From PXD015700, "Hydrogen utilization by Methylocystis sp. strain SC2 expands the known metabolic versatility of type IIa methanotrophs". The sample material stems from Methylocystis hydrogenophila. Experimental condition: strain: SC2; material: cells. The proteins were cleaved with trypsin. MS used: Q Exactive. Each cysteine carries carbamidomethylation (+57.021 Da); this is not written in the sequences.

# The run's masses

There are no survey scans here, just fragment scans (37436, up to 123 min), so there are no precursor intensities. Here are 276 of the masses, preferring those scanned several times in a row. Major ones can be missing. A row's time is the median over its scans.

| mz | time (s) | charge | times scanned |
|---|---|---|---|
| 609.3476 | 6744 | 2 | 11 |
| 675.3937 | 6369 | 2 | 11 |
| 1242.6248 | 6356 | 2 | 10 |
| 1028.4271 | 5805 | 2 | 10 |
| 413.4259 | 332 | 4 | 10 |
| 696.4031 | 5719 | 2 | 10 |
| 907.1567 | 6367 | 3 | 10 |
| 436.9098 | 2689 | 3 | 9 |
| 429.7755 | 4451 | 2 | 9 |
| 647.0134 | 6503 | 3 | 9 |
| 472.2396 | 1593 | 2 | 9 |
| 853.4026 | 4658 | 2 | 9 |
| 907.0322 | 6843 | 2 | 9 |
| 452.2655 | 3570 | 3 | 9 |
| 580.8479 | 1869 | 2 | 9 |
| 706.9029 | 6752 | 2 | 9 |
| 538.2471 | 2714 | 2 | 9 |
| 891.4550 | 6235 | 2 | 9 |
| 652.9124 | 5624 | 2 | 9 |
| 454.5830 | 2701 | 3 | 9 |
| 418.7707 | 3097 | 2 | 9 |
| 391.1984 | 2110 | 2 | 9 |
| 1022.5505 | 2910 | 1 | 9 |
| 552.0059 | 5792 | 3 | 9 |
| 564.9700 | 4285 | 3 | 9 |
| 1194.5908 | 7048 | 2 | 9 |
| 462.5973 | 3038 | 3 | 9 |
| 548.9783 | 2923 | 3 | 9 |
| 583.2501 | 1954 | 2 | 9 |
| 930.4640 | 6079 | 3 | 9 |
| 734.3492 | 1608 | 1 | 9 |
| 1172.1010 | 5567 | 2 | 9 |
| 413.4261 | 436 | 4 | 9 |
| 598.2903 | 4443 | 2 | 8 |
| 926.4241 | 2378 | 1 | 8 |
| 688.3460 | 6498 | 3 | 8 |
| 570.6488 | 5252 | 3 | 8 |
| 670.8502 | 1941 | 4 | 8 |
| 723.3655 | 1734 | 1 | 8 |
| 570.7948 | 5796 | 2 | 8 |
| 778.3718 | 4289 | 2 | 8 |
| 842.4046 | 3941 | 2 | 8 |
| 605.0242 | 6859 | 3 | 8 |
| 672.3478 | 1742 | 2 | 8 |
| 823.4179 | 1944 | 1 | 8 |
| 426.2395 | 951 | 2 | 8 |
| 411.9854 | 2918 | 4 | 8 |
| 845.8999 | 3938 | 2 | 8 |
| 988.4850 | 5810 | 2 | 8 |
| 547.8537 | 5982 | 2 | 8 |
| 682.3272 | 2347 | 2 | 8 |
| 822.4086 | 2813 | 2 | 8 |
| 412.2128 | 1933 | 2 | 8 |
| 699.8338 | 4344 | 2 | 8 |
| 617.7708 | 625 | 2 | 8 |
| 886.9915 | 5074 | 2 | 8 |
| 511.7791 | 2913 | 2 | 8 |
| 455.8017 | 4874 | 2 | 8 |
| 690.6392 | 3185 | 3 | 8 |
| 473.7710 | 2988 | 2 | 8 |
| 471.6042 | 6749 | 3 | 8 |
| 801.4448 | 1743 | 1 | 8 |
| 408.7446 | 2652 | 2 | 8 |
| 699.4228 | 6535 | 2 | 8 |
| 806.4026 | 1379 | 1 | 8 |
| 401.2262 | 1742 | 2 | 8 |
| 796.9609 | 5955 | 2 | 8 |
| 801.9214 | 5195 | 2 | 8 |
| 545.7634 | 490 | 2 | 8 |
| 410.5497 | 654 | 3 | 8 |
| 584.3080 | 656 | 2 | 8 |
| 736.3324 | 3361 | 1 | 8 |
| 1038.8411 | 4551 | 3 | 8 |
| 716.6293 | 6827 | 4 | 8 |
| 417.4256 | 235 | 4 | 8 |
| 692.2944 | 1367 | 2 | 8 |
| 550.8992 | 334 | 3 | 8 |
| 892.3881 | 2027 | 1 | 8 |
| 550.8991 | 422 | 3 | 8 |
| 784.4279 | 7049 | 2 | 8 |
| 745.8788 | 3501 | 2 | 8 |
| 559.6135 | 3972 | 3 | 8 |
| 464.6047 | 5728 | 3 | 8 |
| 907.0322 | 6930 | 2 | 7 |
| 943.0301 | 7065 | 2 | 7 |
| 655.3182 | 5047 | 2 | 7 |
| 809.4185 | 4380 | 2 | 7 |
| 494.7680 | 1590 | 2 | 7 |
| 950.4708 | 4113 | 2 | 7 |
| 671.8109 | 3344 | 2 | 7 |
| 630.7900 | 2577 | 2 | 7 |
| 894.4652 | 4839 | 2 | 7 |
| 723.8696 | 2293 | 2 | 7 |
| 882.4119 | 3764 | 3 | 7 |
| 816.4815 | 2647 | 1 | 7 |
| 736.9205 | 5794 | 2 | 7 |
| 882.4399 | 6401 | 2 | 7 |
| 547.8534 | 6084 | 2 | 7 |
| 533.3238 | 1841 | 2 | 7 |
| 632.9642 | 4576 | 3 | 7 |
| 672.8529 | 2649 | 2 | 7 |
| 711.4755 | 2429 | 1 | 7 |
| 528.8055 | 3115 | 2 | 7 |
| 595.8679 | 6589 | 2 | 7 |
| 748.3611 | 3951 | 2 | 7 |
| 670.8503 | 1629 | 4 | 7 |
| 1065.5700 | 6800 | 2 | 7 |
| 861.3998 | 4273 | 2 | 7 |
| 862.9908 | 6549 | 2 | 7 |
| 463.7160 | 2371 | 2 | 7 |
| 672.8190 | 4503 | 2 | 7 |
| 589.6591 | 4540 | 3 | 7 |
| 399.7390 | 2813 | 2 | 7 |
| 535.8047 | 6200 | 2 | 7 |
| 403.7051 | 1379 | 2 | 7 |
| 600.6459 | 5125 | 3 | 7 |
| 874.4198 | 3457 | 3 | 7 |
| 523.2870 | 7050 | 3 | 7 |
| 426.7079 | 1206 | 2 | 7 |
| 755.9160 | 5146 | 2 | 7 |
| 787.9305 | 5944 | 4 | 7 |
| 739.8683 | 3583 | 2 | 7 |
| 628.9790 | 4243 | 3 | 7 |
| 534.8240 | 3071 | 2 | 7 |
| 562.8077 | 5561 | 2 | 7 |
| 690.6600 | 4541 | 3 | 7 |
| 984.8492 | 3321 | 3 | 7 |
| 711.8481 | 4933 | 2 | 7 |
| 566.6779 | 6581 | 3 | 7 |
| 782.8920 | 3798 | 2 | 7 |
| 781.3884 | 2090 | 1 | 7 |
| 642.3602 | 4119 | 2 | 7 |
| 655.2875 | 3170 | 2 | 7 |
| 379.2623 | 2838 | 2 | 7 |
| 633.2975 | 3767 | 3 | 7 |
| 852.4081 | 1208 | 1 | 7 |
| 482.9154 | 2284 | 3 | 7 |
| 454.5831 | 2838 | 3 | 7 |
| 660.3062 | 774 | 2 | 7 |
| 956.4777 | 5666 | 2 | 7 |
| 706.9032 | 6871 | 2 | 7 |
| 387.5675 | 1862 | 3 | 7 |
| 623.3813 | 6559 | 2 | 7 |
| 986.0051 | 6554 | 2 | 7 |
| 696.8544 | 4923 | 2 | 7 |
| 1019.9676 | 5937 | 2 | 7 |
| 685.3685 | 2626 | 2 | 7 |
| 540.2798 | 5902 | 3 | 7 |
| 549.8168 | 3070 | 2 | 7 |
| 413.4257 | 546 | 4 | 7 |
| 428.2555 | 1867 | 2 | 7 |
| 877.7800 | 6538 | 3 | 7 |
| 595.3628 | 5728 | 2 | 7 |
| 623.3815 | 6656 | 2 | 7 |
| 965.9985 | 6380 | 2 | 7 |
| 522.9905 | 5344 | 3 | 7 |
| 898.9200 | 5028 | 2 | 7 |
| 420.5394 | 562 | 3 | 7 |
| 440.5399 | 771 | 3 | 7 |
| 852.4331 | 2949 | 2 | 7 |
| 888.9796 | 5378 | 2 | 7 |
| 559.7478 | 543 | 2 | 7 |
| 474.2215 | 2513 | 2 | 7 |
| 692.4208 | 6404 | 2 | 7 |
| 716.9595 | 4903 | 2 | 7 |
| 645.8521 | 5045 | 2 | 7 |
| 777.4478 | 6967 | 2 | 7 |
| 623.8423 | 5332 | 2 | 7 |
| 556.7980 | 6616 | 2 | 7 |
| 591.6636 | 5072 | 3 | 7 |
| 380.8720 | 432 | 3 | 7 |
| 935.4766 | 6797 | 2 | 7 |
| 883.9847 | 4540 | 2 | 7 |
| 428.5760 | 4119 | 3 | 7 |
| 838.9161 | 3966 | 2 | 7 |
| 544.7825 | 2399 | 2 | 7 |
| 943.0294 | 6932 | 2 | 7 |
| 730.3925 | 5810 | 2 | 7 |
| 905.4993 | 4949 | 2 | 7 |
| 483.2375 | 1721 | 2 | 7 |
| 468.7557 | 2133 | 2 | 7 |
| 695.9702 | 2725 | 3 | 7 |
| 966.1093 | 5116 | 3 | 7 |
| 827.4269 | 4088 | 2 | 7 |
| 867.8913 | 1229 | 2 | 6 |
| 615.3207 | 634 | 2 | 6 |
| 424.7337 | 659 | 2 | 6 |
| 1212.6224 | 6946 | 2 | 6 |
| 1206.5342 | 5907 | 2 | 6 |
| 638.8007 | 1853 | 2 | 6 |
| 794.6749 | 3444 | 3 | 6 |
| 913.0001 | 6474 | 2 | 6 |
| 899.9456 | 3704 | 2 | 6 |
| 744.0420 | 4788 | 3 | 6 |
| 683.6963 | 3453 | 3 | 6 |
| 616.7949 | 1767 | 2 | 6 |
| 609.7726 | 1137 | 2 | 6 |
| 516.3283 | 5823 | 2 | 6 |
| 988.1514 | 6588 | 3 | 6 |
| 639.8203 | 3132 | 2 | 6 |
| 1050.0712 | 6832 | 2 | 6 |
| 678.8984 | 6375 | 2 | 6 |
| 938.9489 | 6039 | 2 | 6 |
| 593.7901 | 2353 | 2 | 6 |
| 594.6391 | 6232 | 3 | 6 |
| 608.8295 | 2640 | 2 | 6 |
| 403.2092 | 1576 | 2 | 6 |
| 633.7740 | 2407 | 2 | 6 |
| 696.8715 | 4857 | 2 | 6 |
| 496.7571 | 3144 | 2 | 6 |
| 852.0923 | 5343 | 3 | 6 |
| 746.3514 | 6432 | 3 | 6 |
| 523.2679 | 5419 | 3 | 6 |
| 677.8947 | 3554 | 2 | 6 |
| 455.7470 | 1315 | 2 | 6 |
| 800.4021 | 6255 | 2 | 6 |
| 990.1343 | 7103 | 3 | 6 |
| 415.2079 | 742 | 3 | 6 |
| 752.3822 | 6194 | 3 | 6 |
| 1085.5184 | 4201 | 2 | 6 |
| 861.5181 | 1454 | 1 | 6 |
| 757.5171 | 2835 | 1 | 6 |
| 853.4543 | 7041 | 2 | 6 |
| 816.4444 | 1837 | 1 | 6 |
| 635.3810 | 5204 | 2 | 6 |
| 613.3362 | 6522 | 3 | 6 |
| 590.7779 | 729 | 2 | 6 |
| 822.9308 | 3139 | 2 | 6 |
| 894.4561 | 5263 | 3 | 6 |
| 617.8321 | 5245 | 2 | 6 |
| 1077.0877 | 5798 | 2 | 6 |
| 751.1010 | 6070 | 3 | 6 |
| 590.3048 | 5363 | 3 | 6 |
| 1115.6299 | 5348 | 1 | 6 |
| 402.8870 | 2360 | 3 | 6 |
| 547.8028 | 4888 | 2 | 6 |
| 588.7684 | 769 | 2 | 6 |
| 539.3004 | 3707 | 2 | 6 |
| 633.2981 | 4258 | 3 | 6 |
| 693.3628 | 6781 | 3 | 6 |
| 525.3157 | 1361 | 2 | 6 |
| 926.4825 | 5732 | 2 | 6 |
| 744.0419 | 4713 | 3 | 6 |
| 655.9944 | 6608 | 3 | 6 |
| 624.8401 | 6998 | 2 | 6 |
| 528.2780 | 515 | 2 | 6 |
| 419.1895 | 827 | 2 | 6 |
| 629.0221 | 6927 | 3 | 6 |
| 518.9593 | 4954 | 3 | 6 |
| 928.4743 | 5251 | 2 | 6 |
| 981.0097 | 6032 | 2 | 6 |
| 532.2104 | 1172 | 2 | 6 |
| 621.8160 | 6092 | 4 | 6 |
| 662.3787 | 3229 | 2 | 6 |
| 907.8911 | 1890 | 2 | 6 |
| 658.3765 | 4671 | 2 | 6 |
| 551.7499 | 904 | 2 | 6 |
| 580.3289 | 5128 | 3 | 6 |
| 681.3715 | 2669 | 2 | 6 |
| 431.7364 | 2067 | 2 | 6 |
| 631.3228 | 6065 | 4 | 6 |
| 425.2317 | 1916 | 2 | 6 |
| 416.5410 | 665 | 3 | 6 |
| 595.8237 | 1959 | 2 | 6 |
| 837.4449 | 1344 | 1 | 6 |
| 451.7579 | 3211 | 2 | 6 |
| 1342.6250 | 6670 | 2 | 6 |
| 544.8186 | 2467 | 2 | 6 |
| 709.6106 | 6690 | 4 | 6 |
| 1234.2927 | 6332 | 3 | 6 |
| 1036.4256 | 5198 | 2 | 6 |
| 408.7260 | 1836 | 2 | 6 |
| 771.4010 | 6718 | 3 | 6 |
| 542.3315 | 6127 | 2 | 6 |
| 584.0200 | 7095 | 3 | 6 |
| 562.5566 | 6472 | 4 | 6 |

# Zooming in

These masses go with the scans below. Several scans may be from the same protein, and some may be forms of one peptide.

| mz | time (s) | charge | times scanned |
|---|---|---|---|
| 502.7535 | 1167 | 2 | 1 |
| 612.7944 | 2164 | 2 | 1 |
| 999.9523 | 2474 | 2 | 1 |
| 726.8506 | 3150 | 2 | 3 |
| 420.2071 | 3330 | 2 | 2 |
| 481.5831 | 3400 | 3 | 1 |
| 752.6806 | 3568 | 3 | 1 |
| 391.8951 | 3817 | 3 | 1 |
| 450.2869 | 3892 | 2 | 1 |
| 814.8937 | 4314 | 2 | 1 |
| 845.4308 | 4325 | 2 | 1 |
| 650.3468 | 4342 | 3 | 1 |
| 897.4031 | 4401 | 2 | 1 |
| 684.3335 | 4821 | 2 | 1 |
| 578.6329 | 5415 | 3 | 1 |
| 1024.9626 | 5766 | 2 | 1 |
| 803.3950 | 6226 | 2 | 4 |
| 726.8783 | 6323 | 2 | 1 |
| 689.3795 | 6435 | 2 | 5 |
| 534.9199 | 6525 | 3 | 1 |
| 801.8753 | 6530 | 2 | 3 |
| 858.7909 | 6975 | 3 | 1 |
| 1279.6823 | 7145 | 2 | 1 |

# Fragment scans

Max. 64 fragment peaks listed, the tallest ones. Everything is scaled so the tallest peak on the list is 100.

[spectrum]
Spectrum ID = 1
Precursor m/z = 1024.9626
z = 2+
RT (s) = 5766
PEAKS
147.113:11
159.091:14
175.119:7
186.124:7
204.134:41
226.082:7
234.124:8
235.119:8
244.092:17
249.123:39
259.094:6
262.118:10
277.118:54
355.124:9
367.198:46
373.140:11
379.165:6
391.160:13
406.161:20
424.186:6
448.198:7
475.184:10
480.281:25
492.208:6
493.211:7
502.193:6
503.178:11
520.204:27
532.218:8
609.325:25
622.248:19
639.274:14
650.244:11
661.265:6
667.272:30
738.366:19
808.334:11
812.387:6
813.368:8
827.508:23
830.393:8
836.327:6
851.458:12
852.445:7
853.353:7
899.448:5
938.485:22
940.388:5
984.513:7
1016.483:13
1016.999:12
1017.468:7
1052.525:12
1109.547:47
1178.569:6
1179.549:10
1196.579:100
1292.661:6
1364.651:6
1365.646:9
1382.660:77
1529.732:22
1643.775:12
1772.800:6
Identified fragments: y1+ +K = 147.11; y2+ +G = 204.13; y3+ +Y = 367.20; y4+ +L = 480.28; y5+ +E = 609.33; y6+ +E = 738.37; y7+ +L = 851.46; y8+ +S = 938.49; y9+ +N = 1052.53; y10+ +G = 1109.55; y11+ +S = 1196.58; y12+ +W = 1382.66; y13+ +F = 1529.73; y14+ +N = 1643.78; y15+ +E = 1772.80; b2+ +FE = 277.12; b3+ +E = 406.16; b4+ +N = 520.20; b5+ +F = 667.27; b6+ +W = 853.35; b7+ +S = 940.39; y2-H2O+ = 186.12; y11-H2O+ = 1178.57; y11-NH3+ = 1179.55; y12-H2O+ = 1364.65; b4-H2O+ = 502.19; b4-NH3+ = 503.18; b5-NH3+ = 650.24; b6-NH3+ = 836.33; a2+ = 249.12; a4+ = 492.21; a5+ = 639.27; int EN-H2O = 226.08; int NF-CO = 234.12; int EN = 244.09; int EE = 259.09; int NF = 262.12; int ENF = 391.16; int NFW = 448.20; imm W = 159.09; y12-H2O+ iso1 = 1365.65
Assignment: FEENFWSGNSLEELYGK
Confidence: very strong

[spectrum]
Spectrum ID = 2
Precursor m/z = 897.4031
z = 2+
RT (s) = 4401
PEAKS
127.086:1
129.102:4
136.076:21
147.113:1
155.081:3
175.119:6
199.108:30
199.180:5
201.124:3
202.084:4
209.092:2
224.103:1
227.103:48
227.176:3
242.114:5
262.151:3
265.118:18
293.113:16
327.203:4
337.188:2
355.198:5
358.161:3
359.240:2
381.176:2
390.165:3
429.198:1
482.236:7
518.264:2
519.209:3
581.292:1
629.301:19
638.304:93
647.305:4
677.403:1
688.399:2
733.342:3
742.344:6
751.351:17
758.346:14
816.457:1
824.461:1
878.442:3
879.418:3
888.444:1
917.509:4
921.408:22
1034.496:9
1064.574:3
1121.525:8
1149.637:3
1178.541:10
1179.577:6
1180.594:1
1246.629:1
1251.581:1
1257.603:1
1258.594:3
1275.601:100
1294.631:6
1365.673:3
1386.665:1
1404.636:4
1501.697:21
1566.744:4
Identified fragments: y1+ +R = 175.12; y2+ +S = 262.15; y4+ +GY = 482.24; y5+ +F = 629.30; y6+ +E = 758.35; y7+ +Y = 921.41; y8+ +L = 1034.50; y9+ +S = 1121.53; y10+ +G = 1178.54; y11+ +P = 1275.60; y11++ = 638.30; y12+ +E = 1404.64; y13+ +P = 1501.70; y13++ = 751.35; b2+ +YE = 293.11; b3+ +P = 390.17; b4+ +E = 519.21; y13-H2O++ = 742.34; a2+ = 265.12; int PG-CO = 127.09; int PG = 155.08; int EP-CO = 199.11; int SL = 201.12; int EP-H2O = 209.09; int PGS-H2O = 224.10; int EP = 227.10; int PGS = 242.11; int PGSL = 355.20; int PEPG = 381.18; int PGSLY = 518.26; int PEPGSL = 581.29; int PGSLYE = 647.31; imm Y = 136.08
Assignment: YEPEPGSLYEFGYSR
Confidence: very strong

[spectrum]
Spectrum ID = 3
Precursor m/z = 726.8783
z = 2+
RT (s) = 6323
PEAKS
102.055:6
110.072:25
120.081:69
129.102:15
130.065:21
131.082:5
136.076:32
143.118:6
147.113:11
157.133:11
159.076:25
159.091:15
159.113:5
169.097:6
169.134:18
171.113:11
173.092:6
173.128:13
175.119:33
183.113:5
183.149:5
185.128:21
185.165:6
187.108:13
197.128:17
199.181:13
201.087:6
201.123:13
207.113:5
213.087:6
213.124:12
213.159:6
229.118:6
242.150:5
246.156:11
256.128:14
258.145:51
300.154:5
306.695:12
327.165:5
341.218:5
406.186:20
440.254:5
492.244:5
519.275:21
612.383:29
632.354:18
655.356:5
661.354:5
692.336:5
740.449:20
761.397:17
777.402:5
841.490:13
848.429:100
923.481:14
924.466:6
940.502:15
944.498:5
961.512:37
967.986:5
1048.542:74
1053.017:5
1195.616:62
Identified fragments: y1+ +R = 175.12; y2+ +A = 246.16; y3+ +C = 406.19; y4+ +L = 519.28; y5+ +L = 632.35; y6+ +E = 761.40; y7+ +S = 848.43; y8+ +I = 961.51; y9+ +S = 1048.54; y10+ +F = 1195.62; b2+ +TG = 159.08; b3+ +V = 258.15; b5+ +FS = 492.24; a2+ = 131.08; int SI-CO = 173.13; int SI-H2O = 183.11; int SI = 201.12; imm E = 102.06; imm F = 120.08
Assignment: TGVFSISELLCAR
Confidence: very strong

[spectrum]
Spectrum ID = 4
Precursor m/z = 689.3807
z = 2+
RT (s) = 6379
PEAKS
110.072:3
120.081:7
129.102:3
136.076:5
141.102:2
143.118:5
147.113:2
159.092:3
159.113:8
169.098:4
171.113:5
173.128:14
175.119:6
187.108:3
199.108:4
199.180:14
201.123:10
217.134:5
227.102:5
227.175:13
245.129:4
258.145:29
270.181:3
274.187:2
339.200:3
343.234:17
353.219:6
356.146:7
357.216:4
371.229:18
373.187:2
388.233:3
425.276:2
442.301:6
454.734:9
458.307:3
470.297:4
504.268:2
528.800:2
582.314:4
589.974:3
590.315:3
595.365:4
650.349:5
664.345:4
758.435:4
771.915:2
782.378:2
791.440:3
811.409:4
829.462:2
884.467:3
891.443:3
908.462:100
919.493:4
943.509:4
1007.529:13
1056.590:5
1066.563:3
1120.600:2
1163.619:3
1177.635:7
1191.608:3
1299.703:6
Identified fragments: y1+ +R = 175.12; y4+ +AAA = 388.23; y6+ +FE = 664.35; y7+ +F = 811.41; y8+ +P = 908.46; y8++ = 454.73; y9+ +V = 1007.53; y9++ = 504.27; y11+ +GL = 1177.64; b2+ +SL = 201.12; b3+ +G = 258.15; b4+ +L = 371.23; b5+ +V = 470.30; y8-NH3+ = 891.44; b4-H2O+ = 353.22; a2+ = 173.13; a4+ = 343.23; a5+ = 442.30; int LG-CO = 143.12; int LG = 171.11; int PF-CO = 217.13; int PF = 245.13; int GLV = 270.18; imm F = 120.08
Assignment: SLGLVPFFEAAAR
Confidence: very strong
Another precursor seems to contribute: VNPFQFLQEVR, charge 2, m/z 688.87; its peaks: y2+ = 274.19; y6+ = 791.44; y7+ = 919.49; y8+ = 1066.56; y9+ = 1163.62

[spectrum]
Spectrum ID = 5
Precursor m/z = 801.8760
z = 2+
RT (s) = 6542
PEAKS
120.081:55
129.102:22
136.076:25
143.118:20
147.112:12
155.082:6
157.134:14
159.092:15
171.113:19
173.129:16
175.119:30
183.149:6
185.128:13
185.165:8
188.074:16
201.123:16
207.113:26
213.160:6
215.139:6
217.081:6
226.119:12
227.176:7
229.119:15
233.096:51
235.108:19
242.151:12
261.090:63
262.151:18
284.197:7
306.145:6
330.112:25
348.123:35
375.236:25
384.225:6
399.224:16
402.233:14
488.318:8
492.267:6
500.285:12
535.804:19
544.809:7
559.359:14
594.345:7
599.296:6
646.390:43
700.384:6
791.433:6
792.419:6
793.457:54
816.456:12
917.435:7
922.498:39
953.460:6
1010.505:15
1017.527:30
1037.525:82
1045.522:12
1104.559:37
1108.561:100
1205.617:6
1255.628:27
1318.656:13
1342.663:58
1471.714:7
Identified fragments: y1+ +R = 175.12; y2+ +S = 262.15; y3+ +L = 375.24; y4+ +I = 488.32; y5+ +A = 559.36; y6+ +S = 646.39; y7+ +F = 793.46; y8+ +E = 922.50; y9+ +D = 1037.53; y10+ +A = 1108.56; y11+ +F = 1255.63; y12+ +S = 1342.66; y13+ +E = 1471.71; b2+ +ME = 261.09; b3+ +S = 348.12; b3-H2O+ = 330.11; a2+ = 233.10; int AI-CO = 157.13; int LS-CO = 173.13; int AI = 185.13; int LS = 201.12; int SF-CO = 207.11; int ES = 217.08; int IL = 227.18; int SF = 235.11; int SFA = 306.15; imm F = 120.08
Assignment: MESFADEFSAILSR
Confidence: very strong

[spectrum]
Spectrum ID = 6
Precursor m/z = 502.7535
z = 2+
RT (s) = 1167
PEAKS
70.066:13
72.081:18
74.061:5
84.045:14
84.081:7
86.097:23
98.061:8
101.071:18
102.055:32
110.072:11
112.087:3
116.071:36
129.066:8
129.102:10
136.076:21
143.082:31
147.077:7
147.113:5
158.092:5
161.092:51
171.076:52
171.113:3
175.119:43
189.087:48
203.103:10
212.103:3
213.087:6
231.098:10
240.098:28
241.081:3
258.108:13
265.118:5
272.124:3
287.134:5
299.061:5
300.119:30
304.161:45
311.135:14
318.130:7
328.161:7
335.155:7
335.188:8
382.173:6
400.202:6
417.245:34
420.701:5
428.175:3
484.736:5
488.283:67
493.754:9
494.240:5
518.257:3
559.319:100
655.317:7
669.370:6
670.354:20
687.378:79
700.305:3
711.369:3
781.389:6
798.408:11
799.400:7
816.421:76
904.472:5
Identified fragments: y1+ +R = 175.12; y2+ +E = 304.16; y3+ +L = 417.25; y4+ +A = 488.28; y5+ +A = 559.32; y6+ +Q = 687.38; y7+ +E = 816.42; b2+ +ST = 189.09; b3+ +E = 318.13; y1-NH3+ = 158.09; y2-NH3+ = 287.13; y6-H2O+ = 669.37; y6-NH3+ = 670.35; y6-H2O++ = 335.19; y7-H2O+ = 798.41; y7-NH3+ = 799.40; y7-NH3++ = 400.20; b2-H2O+ = 171.08; b3-H2O+ = 300.12; b4-H2O+ = 428.18; a2+ = 161.09; parent-NH3++ = 494.24; int AA = 143.08; int TE-CO = 203.10; int TE-H2O = 213.09; int TE = 231.10; int EQ-H2O = 240.10; int EQ = 258.11; imm T = 74.06; imm E-H2O = 84.05; imm L/I = 86.10; imm Q = 101.07; imm E = 102.06; imm R-NH3 = 112.09
Assignment: STEQAALER
Confidence: very strong

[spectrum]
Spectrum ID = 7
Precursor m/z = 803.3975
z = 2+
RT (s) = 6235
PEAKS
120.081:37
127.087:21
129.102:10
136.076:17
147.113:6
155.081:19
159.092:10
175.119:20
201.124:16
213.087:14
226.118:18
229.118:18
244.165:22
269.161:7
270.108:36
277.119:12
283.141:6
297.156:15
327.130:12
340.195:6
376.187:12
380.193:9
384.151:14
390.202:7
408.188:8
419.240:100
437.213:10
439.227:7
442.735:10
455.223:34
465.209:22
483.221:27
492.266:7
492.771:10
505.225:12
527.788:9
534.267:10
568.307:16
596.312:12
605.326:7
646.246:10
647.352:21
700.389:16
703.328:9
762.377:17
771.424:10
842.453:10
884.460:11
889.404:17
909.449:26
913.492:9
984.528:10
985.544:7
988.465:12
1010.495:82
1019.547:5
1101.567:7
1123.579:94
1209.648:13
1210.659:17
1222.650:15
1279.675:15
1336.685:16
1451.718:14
Identified fragments: y1+ +R = 175.12; y3+ +PF = 419.24; y4+ +D = 534.27; y5+ +I = 647.35; y6+ +D = 762.38; y7+ +F = 909.45; y7++ = 455.22; y8+ +T = 1010.50; y9+ +I = 1123.58; y10+ +V = 1222.65; y11+ +G = 1279.68; y12+ +G = 1336.69; y13+ +D = 1451.72; b2+ +GP = 155.08; b3+ +D = 270.11; b4+ +G = 327.13; b5+ +G = 384.15; b6+ +V = 483.22; b6-H2O+ = 465.21; a2+ = 127.09; int DI-CO = 201.12; int PD = 213.09; int DI = 229.12; int FDI = 376.19; imm F = 120.08
Assignment: GPDGGVITFDIDPFR
Confidence: very strong

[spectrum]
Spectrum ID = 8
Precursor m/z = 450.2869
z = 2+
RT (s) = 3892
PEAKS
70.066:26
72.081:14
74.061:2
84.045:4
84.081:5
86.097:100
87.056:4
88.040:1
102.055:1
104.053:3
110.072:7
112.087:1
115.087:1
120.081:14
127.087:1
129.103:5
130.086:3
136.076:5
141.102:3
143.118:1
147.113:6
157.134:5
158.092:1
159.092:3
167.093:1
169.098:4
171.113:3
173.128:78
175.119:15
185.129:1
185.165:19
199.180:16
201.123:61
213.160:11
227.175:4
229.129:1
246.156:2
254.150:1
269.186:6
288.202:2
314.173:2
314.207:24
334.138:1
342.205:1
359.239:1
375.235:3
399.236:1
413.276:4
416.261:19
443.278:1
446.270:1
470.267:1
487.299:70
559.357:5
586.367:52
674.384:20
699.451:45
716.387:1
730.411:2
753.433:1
Identified fragments: y1+ +R = 175.12; y2+ +A = 246.16; y3+ +L = 359.24; y4+ +G = 416.26; y5+ +A = 487.30; y6+ +V = 586.37; y7+ +I = 699.45; b2+ +SL = 201.12; b3+ +I = 314.21; b4+ +V = 413.28; y1-NH3+ = 158.09; y2-NH3+ = 229.13; y4-NH3+ = 399.24; y5-NH3+ = 470.27; a2+ = 173.13; int VA-CO = 143.12; int LA-CO = 157.13; int VA = 171.11; int LA = 185.13; int IV-CO = 185.17; int IV = 213.16; imm V = 72.08; imm L/I = 86.10; imm R-NH3 = 112.09
Assignment: SLIVAGLAR
Confidence: weak
Alternative assignments: SLLVAGLAR (weak)
The I/L forms fit the peaks equally well.
Another precursor seems to contribute: LIDIASIR, charge 2, m/z 450.78; its peaks: b2+ = 227.18; y2+ = 288.20; b3+ = 342.21; y3+ = 375.24; y4+ = 446.27; y5+ = 559.36; y6+ = 674.38

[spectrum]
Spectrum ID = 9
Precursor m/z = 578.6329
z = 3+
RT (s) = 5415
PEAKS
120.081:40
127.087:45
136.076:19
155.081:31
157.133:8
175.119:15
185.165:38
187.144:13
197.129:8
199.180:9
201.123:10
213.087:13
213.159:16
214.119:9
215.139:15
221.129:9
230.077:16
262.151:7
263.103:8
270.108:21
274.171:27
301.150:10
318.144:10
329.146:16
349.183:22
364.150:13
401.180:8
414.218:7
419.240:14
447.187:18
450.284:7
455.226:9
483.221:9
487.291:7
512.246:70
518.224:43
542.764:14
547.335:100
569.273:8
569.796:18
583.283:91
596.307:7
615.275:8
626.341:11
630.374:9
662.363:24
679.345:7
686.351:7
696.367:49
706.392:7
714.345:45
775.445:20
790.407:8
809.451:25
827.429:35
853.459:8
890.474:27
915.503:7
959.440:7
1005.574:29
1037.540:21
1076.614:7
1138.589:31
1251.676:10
Against scan 7, the neutral mass is about 128.10 Da heavier. Recurring here: that scan's b2+, b3+ and b6+. Shifted by that mass: scan 7's y3+ to 547.34 (y4+ here), y4+ to 662.36 (y5+ here), y5+ to 775.45 (y6+ here), y6+ to 890.47 (y7+ here), y7+ to 1037.54 (y8+ here).
Identified fragments: y3+ +FRK = 450.28; y4+ +P = 547.34; y4++ = 274.17; y5+ +D = 662.36; y6+ +I = 775.45; y7+ +D = 890.47; y8+ +F = 1037.54; y9+ +T = 1138.59; y9++ = 569.80; y10+ +I = 1251.68; y10++ = 626.34; y14++ = 790.41; b2+ +GP = 155.08; b3+ +D = 270.11; b6+ +GGV = 483.22; b7+ +I = 596.31; b10+ +TFD = 959.44; b8-H2O+ = 679.35; a2+ = 127.09; a6+ = 455.23; int GGV = 214.12; int DGG = 230.08; int DGGV = 329.15; int TFD = 364.15; imm F = 120.08
Assignment: GPDGGVITFDIDPFRK
Confidence: very strong

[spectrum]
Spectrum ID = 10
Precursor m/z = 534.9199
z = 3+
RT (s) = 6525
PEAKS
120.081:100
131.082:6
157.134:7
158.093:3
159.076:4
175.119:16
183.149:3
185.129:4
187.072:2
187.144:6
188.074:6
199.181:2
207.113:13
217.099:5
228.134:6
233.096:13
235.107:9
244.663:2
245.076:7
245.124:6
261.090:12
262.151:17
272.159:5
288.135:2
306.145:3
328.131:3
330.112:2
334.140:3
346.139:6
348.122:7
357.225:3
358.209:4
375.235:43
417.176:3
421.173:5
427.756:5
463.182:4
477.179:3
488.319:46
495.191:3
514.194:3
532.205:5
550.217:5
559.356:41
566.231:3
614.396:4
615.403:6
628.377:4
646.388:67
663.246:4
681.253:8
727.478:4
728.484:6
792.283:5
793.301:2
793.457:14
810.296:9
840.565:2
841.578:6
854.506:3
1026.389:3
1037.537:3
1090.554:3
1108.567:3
Same neutral mass as scan 5, at another charge and at about the same time. Shared peaks include scan 5's y1+, y2+, y3+, y4+, y5+, y6+, y7+ and y10+.
Identified fragments: y1+ +R = 175.12; y2+ +S = 262.15; y3+ +L = 375.24; y4+ +I = 488.32; y4++ = 244.66; y5+ +A = 559.36; y6+ +S = 646.39; y7+ +F = 793.46; y10+ +ADE = 1108.57; b2+ +ME = 261.09; b3+ +S = 348.12; b4+ +F = 495.19; b5+ +A = 566.23; b6+ +D = 681.25; b7+ +E = 810.30; y1-NH3+ = 158.09; y2-NH3+ = 245.12; y3-H2O+ = 357.23; y3-NH3+ = 358.21; y6-H2O+ = 628.38; y10-H2O+ = 1090.55; b3-H2O+ = 330.11; b4-H2O+ = 477.18; b6-H2O+ = 663.25; b7-H2O+ = 792.28; b9-H2O+ = 1026.39; a2+ = 233.10; int SA-CO = 131.08; int AI-CO = 157.13; int SA = 159.08; int AI = 185.13; int AD = 187.07; int SF-CO = 207.11; int SF = 235.11; int DE = 245.08; int SAI = 272.16; int SFA-H2O = 288.14; int SFA = 306.15; int FAD = 334.14; int SFAD = 421.17; int FADE = 463.18; imm F = 120.08
Assignment: MESFADEFSAILSR
Confidence: very strong

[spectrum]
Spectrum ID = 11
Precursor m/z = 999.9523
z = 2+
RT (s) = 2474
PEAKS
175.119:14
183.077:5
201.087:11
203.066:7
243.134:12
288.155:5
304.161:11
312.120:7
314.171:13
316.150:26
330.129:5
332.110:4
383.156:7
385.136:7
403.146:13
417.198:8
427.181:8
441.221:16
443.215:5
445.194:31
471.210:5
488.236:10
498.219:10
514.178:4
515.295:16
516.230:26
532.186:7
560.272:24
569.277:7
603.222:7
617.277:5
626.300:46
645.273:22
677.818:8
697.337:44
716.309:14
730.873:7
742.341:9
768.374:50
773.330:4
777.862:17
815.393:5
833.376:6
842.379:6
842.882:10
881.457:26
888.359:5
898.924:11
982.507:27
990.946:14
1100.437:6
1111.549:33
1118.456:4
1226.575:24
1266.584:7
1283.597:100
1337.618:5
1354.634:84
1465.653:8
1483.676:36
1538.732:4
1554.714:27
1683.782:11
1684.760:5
Identified fragments: none
Assignment: no peptide assigned

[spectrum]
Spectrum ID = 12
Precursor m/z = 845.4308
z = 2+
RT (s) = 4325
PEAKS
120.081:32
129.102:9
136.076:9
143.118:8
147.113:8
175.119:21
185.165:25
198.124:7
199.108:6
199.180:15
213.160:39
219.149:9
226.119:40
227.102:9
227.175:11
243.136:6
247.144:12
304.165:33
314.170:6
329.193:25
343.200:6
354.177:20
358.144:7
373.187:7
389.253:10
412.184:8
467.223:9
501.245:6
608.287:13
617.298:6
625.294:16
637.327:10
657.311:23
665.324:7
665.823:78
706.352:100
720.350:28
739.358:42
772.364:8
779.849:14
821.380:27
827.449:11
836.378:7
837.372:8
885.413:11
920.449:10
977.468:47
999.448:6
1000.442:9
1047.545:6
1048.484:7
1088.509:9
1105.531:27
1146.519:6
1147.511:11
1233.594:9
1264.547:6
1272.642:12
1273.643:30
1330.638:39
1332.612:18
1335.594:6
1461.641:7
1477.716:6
Identified fragments: y1+ +R = 175.12; y2+ +E = 304.17; y3+ +Y = 467.22; y6+ +PAA = 706.35; y7+ +D = 821.38; y8+ +V = 920.45; y9+ +G = 977.47; y10+ +Q = 1105.53; y11+ +Q = 1233.59; y11++ = 617.30; y12+ +P = 1330.64; y12++ = 665.82; y13+ +F = 1477.72; y13++ = 739.36; b2+ +LV = 213.16; y10-NH3+ = 1088.51; y11-H2O++ = 608.29; y12-NH3++ = 657.31; a2+ = 185.17; int PQ-CO = 198.12; int VF-CO = 219.15; int PQ = 226.12; int VF = 247.14; int PQQ = 354.18; int FPQ = 373.19; int FPQQ = 501.25; int PQQGVD = 625.29; imm F = 120.08; imm Y = 136.08
Assignment: LVFPQQGVDPAAYER
Confidence: very strong

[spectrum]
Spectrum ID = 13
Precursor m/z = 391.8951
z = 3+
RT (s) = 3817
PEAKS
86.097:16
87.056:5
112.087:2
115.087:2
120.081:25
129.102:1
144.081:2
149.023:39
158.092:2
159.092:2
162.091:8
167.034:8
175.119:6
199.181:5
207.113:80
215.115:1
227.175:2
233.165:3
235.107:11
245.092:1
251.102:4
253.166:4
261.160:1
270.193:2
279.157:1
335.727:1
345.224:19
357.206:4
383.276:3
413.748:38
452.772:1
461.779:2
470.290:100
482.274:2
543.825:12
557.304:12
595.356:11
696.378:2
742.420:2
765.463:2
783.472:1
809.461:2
Identified fragments: y1+ +R = 175.12; y3+ +LG = 345.22; y5+ +PD = 557.30; y5++ = 279.16; y6++ +R = 357.21; y7++ +L = 413.75; y8++ +L = 470.29; y9++ +F = 543.83; b2+ +SF = 235.11; y1-NH3+ = 158.09; y2-NH3+ = 215.12; y6-NH3+ = 696.38; y7-NH3+ = 809.46; y8-NH3++ = 461.78; a2+ = 207.11; int LL-CO = 199.18; int LL = 227.18; int FL-CO = 233.17; int FL = 261.16; int LR = 270.19; int LLR = 383.28; int LRPD = 482.27; imm L/I = 86.10; imm R-NH3 = 112.09; imm F = 120.08
Assignment: SFLLRPDLGR
Confidence: very strong

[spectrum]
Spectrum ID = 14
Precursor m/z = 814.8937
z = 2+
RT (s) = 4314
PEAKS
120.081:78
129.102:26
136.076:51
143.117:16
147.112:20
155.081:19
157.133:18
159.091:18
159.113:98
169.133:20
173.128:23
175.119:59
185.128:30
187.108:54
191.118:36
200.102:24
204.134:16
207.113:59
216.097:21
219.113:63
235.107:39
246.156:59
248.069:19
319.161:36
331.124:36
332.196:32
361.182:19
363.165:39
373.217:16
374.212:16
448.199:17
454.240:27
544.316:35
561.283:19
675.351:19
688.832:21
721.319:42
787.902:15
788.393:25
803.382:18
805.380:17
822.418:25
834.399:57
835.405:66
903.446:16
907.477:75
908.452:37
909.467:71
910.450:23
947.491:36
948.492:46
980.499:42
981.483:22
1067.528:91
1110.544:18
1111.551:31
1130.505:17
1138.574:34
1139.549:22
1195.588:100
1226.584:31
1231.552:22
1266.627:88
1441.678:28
Identified fragments: y1+ +R = 175.12; y2+ +A = 246.16; y3+ +Q = 374.21; y5+ +GL = 544.32; y6+ +M = 675.35; y7+ +F = 822.42; y8+ +S = 909.47; y9+ +A = 980.50; y10+ +S = 1067.53; y11+ +A = 1138.57; y12+ +G = 1195.59; y13+ +A = 1266.63; b2+ +SF = 235.11; b3+ +Q = 363.17; y14-H2O++ = 688.83; a2+ = 207.11; int AGA = 200.10; int GAS = 216.10; imm F = 120.08
Assignment: SFQAGASASFMGLQAR
Confidence: very strong

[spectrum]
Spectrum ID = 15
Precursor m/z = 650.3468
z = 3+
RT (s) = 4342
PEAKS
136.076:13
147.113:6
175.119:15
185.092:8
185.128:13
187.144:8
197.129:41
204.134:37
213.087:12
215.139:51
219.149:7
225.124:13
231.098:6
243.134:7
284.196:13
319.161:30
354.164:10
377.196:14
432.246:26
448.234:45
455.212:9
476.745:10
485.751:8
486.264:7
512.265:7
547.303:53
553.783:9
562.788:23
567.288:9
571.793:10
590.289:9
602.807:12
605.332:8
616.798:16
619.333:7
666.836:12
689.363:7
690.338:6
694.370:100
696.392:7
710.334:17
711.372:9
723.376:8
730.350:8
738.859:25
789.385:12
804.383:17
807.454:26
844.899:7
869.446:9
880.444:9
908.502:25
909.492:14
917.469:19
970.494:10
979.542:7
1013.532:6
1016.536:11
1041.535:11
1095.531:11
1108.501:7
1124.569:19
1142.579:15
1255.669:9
Identified fragments: y1+ +R = 175.12; y3+ +AM = 377.20; y4+ +A = 448.23; y5+ +V = 547.30; y6+ +F = 694.37; y7+ +L = 807.45; y8+ +T = 908.50; y9+ +A = 979.54; b4+ = 486.26; b6+ +PQ = 711.37; b8+ +TG = 869.45; b9+ +T = 970.49; b9++ = 485.75; b10+ +A = 1041.54; b11+ +T = 1142.58; b11++ = 571.79; b12+ +L = 1255.67; y14-H2O++ = 723.38; b9-H2O++ = 476.75; b10-H2O++ = 512.27; b11-H2O+ = 1124.57; b11-H2O++ = 562.79; b12-H2O++ = 619.33; a10+ = 1013.53; int TL-CO = 187.14; int TL-H2O = 197.13; int TL = 215.14
Assignment: LSERPQTGTATLFVAAMR
Confidence: very strong

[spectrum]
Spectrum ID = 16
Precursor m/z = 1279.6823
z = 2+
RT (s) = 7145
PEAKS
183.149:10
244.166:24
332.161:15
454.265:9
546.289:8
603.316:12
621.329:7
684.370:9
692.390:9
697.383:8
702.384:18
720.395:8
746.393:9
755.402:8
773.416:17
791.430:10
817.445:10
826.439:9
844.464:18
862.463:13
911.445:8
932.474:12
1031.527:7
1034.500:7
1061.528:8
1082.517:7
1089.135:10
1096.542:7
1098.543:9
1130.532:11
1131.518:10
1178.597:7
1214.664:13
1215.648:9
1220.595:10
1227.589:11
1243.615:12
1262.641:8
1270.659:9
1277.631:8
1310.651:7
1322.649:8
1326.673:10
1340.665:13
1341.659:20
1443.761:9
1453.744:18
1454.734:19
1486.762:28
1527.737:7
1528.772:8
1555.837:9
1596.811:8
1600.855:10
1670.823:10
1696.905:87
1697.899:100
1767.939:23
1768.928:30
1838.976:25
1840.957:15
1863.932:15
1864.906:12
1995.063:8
Identified fragments: y2+ +PK = 244.17; y7+ = 817.45; y8+ +D = 932.47; y13+ = 1486.76; y15+ +PL = 1696.91; y16+ +A = 1767.94; y17+ +A = 1838.98; y19+ +GV = 1995.06; b6+ = 621.33; b7+ +V = 720.40; b8+ +A = 791.43; b9+ +A = 862.46; b3-H2O+ = 332.16; b5-H2O+ = 546.29; b6-H2O+ = 603.32; b7-H2O+ = 702.38; b8-H2O+ = 773.42; b9-H2O+ = 844.46; y15+ iso1 = 1697.90; y16+ iso1 = 1768.93
Assignment: FTTLTGVAAPLPIMNVDTDMIIPK
Confidence: strong

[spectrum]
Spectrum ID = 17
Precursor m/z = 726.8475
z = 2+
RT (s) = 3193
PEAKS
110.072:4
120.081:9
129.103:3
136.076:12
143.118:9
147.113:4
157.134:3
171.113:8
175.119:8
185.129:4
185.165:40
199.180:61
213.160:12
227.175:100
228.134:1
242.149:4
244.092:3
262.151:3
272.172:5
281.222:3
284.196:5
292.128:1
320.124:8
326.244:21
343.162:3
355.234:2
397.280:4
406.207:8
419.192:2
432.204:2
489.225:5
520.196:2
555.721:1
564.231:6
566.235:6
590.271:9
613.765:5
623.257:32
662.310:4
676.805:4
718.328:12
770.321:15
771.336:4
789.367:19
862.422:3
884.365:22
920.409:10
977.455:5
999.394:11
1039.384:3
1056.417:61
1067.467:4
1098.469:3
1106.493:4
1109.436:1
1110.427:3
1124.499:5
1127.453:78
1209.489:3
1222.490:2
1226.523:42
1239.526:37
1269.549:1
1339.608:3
Identified fragments: y1+ +R = 175.12; y2+ +S = 262.15; y4+ +GS = 406.21; y5+ +C = 566.24; y6+ +G = 623.26; y7+ +F = 770.32; y8+ +N = 884.37; y9+ +D = 999.39; y10+ +G = 1056.42; y11+ +A = 1127.45; y11++ = 564.23; y12+ +V = 1226.52; y12++ = 613.77; y13+ +L = 1339.61; b2+ +IL = 227.18; b3+ +V = 326.24; b4+ +A = 397.28; y10-NH3+ = 1039.38; y10-NH3++ = 520.20; y11-H2O+ = 1109.44; y11-NH3+ = 1110.43; y11-NH3++ = 555.72; y12-NH3+ = 1209.49; a2+ = 199.18; int VA-CO = 143.12; int VA = 171.11; int VAG = 228.13; int AGD = 244.09; int LVA = 284.20; int VAGD = 343.16; imm F = 120.08
Assignment: ILVAGDNFGCGSSR
Confidence: very strong
Another precursor seems to contribute: VIDGFMAQTGCPR, charge 2, m/z 726.34; its peaks: b2+ = 213.16; y2+ = 272.17; y3+ = 432.20; y4+ = 489.23; y5+ = 590.27; y6+ = 718.33; y7+ = 789.37; y8+ = 920.41; y10+ = 1124.50; y11+ = 1239.53

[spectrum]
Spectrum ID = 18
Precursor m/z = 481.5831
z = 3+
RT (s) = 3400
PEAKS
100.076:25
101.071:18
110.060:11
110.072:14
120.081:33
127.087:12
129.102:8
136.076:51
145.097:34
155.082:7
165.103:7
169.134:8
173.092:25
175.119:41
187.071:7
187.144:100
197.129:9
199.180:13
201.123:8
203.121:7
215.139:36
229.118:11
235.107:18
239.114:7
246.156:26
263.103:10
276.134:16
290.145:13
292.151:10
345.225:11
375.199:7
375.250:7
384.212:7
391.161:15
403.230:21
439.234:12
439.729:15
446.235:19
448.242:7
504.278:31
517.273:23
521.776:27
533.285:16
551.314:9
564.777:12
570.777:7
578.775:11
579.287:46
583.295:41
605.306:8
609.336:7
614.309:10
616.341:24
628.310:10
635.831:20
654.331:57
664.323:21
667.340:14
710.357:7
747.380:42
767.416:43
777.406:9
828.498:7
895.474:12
Identified fragments: y1+ +R = 175.12; y2+ +A = 246.16; y3+ +E = 375.20; y4+ +A = 446.24; y5+ +H = 583.30; y5++ = 292.15; y6+ +A = 654.33; y7+ +L = 767.42; y7++ = 384.21; y8+ +Q = 895.47; y8++ = 448.24; y9++ +F = 521.78; y10++ +D = 579.29; y11++ +L = 635.83; b2+ +AT = 173.09; y8-H2O++ = 439.23; y8-NH3++ = 439.73; y10-NH3++ = 570.78; b2-H2O+ = 155.08; a2+ = 145.10; int TL-CO = 187.14; int TL-H2O = 197.13; int LD-CO = 201.12; int TL = 215.14; int LD = 229.12; int DF-CO = 235.11; int DF = 263.10; int FQ = 276.13; int DFQ = 391.16; imm Q = 101.07; imm H = 110.07; imm F = 120.08
Assignment: ATLDFQLAHAEAR
Confidence: very strong

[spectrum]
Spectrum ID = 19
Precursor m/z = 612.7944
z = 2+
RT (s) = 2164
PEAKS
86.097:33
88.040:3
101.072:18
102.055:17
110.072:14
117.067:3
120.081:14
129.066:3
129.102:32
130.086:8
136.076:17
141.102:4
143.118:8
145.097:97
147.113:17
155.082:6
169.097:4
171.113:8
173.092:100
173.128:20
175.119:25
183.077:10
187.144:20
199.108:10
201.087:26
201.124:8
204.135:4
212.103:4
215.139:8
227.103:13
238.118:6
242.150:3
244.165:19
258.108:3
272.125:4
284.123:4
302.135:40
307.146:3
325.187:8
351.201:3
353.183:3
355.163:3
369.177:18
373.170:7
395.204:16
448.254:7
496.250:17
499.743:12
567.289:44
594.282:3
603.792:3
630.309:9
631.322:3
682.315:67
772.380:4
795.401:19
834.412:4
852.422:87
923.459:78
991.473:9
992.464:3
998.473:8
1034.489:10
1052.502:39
Identified fragments: y1+ +R = 175.12; y3+ +GY = 395.20; y4+ +T = 496.25; y5+ +A = 567.29; y6+ +D = 682.32; y7+ +L = 795.40; y8+ +G = 852.42; y9+ +A = 923.46; y10+ +E = 1052.50; b2+ +TA = 173.09; b3+ +E = 302.14; b4+ +A = 373.17; y8-H2O+ = 834.41; y10-H2O+ = 1034.49; b2-H2O+ = 155.08; b3-H2O+ = 284.12; b4-H2O+ = 355.16; a2+ = 145.10; parent-H2O++ = 603.79; int AG-CO = 101.07; int AG = 129.07; int GL-CO = 143.12; int GL = 171.11; int AE-H2O = 183.08; int AE = 201.09; int AGL = 242.15; int EAG = 258.11; int AEA = 272.13; imm L/I = 86.10; imm D = 88.04; imm E = 102.06; imm Y = 136.08
Assignment: TAEAGLDATGYR
Confidence: very strong

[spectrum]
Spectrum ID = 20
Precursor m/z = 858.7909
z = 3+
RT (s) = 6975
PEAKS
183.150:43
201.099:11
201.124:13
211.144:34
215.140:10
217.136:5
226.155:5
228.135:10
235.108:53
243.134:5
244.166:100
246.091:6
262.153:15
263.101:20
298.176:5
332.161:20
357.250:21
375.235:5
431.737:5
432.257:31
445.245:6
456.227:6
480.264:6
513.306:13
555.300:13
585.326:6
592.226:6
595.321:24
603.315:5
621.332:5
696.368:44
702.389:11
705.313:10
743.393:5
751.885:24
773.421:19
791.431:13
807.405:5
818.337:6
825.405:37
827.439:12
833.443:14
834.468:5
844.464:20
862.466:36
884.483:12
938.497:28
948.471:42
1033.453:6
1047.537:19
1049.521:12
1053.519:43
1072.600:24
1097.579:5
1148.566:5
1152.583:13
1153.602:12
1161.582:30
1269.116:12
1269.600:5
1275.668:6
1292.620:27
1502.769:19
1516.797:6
Compared with scan 16, this peptide measures about 16.00 Da heavier. The peaks in common include scan 16's b8+, b9+ and y2+. Shifted by that mass: that scan's y7+ to 833.44, y8+ to 948.47, y13+ to 1502.77.
Identified fragments: y2+ +PK = 244.17; y3+ +I = 357.25; y7+ = 833.44; y8+ +D = 948.47; y9+ +V = 1047.54; y10+ +N = 1161.58; y11+ +M = 1292.62; y13+ +PI = 1502.77; y13++ = 751.89; b8+ = 791.43; b9+ +A = 862.47; b11+ +PL = 1072.60; y2-H2O+ = 226.16; y10-CH4SO+ = 1097.58; b3-H2O+ = 332.16; b4-H2O+ = 445.25; b6-H2O+ = 603.32; b7-H2O+ = 702.39; b8-H2O+ = 773.42; b9-H2O+ = 844.46; a9+ = 834.47; int PL-CO = 183.15; int PL = 211.14; int TL = 215.14; int GVA = 228.14; int MN = 246.09; int PIMN = 456.23; int PIMNV = 555.30
Assignment: FTTLTGVAAPLPIMNVDTDM(+15.99)IIPK
Confidence: strong

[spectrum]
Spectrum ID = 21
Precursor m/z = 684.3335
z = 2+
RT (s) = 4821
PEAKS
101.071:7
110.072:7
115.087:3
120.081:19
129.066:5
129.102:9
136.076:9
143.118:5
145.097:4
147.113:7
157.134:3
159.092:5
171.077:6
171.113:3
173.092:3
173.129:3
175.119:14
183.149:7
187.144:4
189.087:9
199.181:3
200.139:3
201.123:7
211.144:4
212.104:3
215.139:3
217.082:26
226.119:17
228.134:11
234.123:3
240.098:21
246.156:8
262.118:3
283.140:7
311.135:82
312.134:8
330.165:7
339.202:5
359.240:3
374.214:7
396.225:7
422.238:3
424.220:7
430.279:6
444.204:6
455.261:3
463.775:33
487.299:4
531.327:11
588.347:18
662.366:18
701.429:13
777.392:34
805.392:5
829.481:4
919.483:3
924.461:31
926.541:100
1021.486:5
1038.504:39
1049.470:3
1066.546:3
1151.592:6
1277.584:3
Identified fragments: y1+ +R = 175.12; y2+ +A = 246.16; y3+ +L = 359.24; y4+ +A = 430.28; y5+ +T = 531.33; y6+ +M = 662.37; y7+ +D = 777.39; y8+ +F = 924.46; y9+ +N = 1038.50; y10+ +I = 1151.59; b2+ +TD = 217.08; b3+ +I = 330.17; b4+ +N = 444.20; y9-NH3+ = 1021.49; a2+ = 189.09; imm F = 120.08
Assignment: TDINFDMTALAR
Confidence: very strong

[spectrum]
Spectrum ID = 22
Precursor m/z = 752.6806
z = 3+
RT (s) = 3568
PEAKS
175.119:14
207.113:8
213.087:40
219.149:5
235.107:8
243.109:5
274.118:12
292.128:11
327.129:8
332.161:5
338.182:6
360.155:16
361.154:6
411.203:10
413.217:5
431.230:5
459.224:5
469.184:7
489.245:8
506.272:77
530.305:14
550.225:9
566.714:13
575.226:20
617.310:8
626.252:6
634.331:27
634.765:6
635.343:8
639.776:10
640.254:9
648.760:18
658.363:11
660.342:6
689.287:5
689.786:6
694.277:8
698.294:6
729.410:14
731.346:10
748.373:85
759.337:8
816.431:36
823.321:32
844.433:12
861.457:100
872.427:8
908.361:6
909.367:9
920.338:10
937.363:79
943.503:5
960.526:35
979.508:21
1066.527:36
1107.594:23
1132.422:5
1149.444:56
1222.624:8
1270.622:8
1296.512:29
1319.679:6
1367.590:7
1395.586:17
Identified fragments: y1+ +R = 175.12; y2+ +Y = 338.18; y4+ +PA = 506.27; y5+ +Q = 634.33; y6+ +N = 748.37; y7+ +L = 861.46; y7++ = 431.23; y8+ +V = 960.53; y9+ +F = 1107.59; y10+ +D = 1222.62; y11+ +P = 1319.68; y11++ = 660.34; b4+ = 550.23; b6+ +GS = 694.28; b7+ +E = 823.32; b8+ +N = 937.36; b8++ = 469.18; b10+ +PD = 1149.44; b10++ = 575.23; b11+ +F = 1296.51; b11++ = 648.76; b12+ +V = 1395.59; b12++ = 698.29; y4-NH3+ = 489.25; y5-NH3+ = 617.31; y6-NH3+ = 731.35; y7-NH3+ = 844.43; y8-NH3+ = 943.50; b8-NH3+ = 920.34; b10-NH3+ = 1132.42; b10-NH3++ = 566.71; b12-H2O++ = 689.29; b12-NH3++ = 689.79; a8+ = 909.37; a12+ = 1367.59; int PD = 213.09; int NQ = 243.11; int NPD = 327.13; int PAY = 332.16; int PDF = 360.16; int PDFV = 459.22
Assignment: YRDDGSENPDFVLNQPAYR
Confidence: very strong
Another precursor seems to contribute: FSGFSYSAQGGLQR, charge 2, m/z 752.86; its peaks: b2+ = 235.11; b3+ = 292.13; y5+ = 530.31; y6+ = 658.36; y8+ = 816.43; y10+ = 1066.53; y12+ = 1270.62

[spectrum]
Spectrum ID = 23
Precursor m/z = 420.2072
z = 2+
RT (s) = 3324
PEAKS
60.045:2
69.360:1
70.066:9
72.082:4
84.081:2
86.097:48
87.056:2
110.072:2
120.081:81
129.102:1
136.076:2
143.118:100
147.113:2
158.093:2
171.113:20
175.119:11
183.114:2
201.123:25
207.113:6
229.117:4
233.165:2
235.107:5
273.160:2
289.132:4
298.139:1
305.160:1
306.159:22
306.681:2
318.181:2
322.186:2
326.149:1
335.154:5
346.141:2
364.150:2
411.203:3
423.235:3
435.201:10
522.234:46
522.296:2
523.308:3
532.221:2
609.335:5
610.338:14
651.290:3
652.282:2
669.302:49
Identified fragments: y1+ +R = 175.12; y2+ +M = 306.16; y3+ +E = 435.20; y4+ +S = 522.23; y5+ +F = 669.30; y5++ = 335.15; b2+ +GL = 171.11; b3+ +F = 318.18; y1-NH3+ = 158.09; y2-NH3+ = 289.13; y5-H2O+ = 651.29; y5-NH3+ = 652.28; y5-H2O++ = 326.15; a2+ = 143.12; parent-H2O++ = 411.20; int FS-CO = 207.11; int FS = 235.11; int FSE-H2O = 346.14; int FSE = 364.15; imm S = 60.05; imm L/I = 86.10; imm F = 120.08
Assignment: GLFSEMR
Confidence: very strong

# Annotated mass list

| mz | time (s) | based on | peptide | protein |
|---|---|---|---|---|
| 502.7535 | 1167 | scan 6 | STEQAALER | Sodium:solute symporter (A0ABX6EJX3) |
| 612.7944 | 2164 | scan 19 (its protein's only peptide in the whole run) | TAEAGLDATGYR | lptG (rests on one peptide) |
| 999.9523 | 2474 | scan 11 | unknown | - |
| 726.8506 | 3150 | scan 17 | ILVAGDNFGCGSSR | leuD |
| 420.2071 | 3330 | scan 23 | GLFSEMR | leuD |
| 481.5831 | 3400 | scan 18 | ATLDFQLAHAEAR | eutC |
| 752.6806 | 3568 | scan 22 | YRDDGSENPDFVLNQPAYR | leuD |
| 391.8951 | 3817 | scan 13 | SFLLRPDLGR | eutC |
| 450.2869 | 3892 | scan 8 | SLIVAGLAR (I or L uncertain) | cobQ |
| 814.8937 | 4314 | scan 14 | SFQAGASASFMGLQAR | tolQ |
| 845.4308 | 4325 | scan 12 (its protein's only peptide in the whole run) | LVFPQQGVDPAAYER | queE (rests on one peptide) |
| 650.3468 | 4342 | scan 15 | LSERPQTGTATLFVAAMR | tolQ |
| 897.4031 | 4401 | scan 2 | YEPEPGSLYEFGYSR | TonB-dependent receptor (A0A3G8M588) |
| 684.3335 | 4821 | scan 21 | TDINFDMTALAR | TonB-dependent receptor (A0A3G8M588) |
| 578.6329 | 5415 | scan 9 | GPDGGVITFDIDPFRK | leuD |
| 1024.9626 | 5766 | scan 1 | FEENFWSGNSLEELYGK | tolQ |
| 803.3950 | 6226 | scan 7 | GPDGGVITFDIDPFR | leuD |
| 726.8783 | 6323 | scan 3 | TGVFSISELLCAR | Sodium:solute symporter (A0ABX6EJX3) |
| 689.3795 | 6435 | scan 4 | SLGLVPFFEAAAR | cobQ |
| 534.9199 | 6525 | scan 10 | MESFADEFSAILSR | tolQ |
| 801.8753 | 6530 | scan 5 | MESFADEFSAILSR | tolQ |
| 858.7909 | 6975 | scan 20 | FTTLTGVAAPLPIMNVDTDM(+15.99)IIPK | leuD |
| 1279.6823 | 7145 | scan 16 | FTTLTGVAAPLPIMNVDTDMIIPK | leuD |

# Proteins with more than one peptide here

- Scans 1, 5, 10, 14 and 15: 4 peptides of Tol-Pal system protein TolQ (tolQ, A0ABX6EGM0, Methylocystis rosea). These scans cover residues 66-100, 105-120 and 219-232 of its 247 residues.
- Scans 2 and 21: 2 peptides of TonB-dependent receptor (EHO51_08400, A0A3G8M588, Methylocystis rosea). These scans cover residues 492-518 of its 808 residues.
- Scans 3 and 6: 2 peptides of Sodium:solute symporter (F7D13_06435, A0ABX6EJX3, Methylocystis rosea). These scans cover residues 5-13 and 136-148 of its 592 residues.
- Scans 4 and 8: 2 peptides of Cobyric acid synthase (cobQ, A0ABX6EH16, Methylocystis rosea). These scans cover residues 17-25 and 220-232 of its 485 residues.
- Scans 7, 9, 16, 17, 20, 22 and 23: 6 peptides of 3-isopropylmalate dehydratase small subunit (leuD, A0ABX6EJY0, Methylocystis rosea). These scans cover residues 4-27, 41-66, 70-83 and 152-167 of its 201 residues.
- Scans 13 and 18: 2 peptides of Ethanolamine ammonia-lyase small subunit (eutC, A0ABX6EFD0, Methylocystis rosea). These scans cover residues 36-48 and 83-92 of its 261 residues.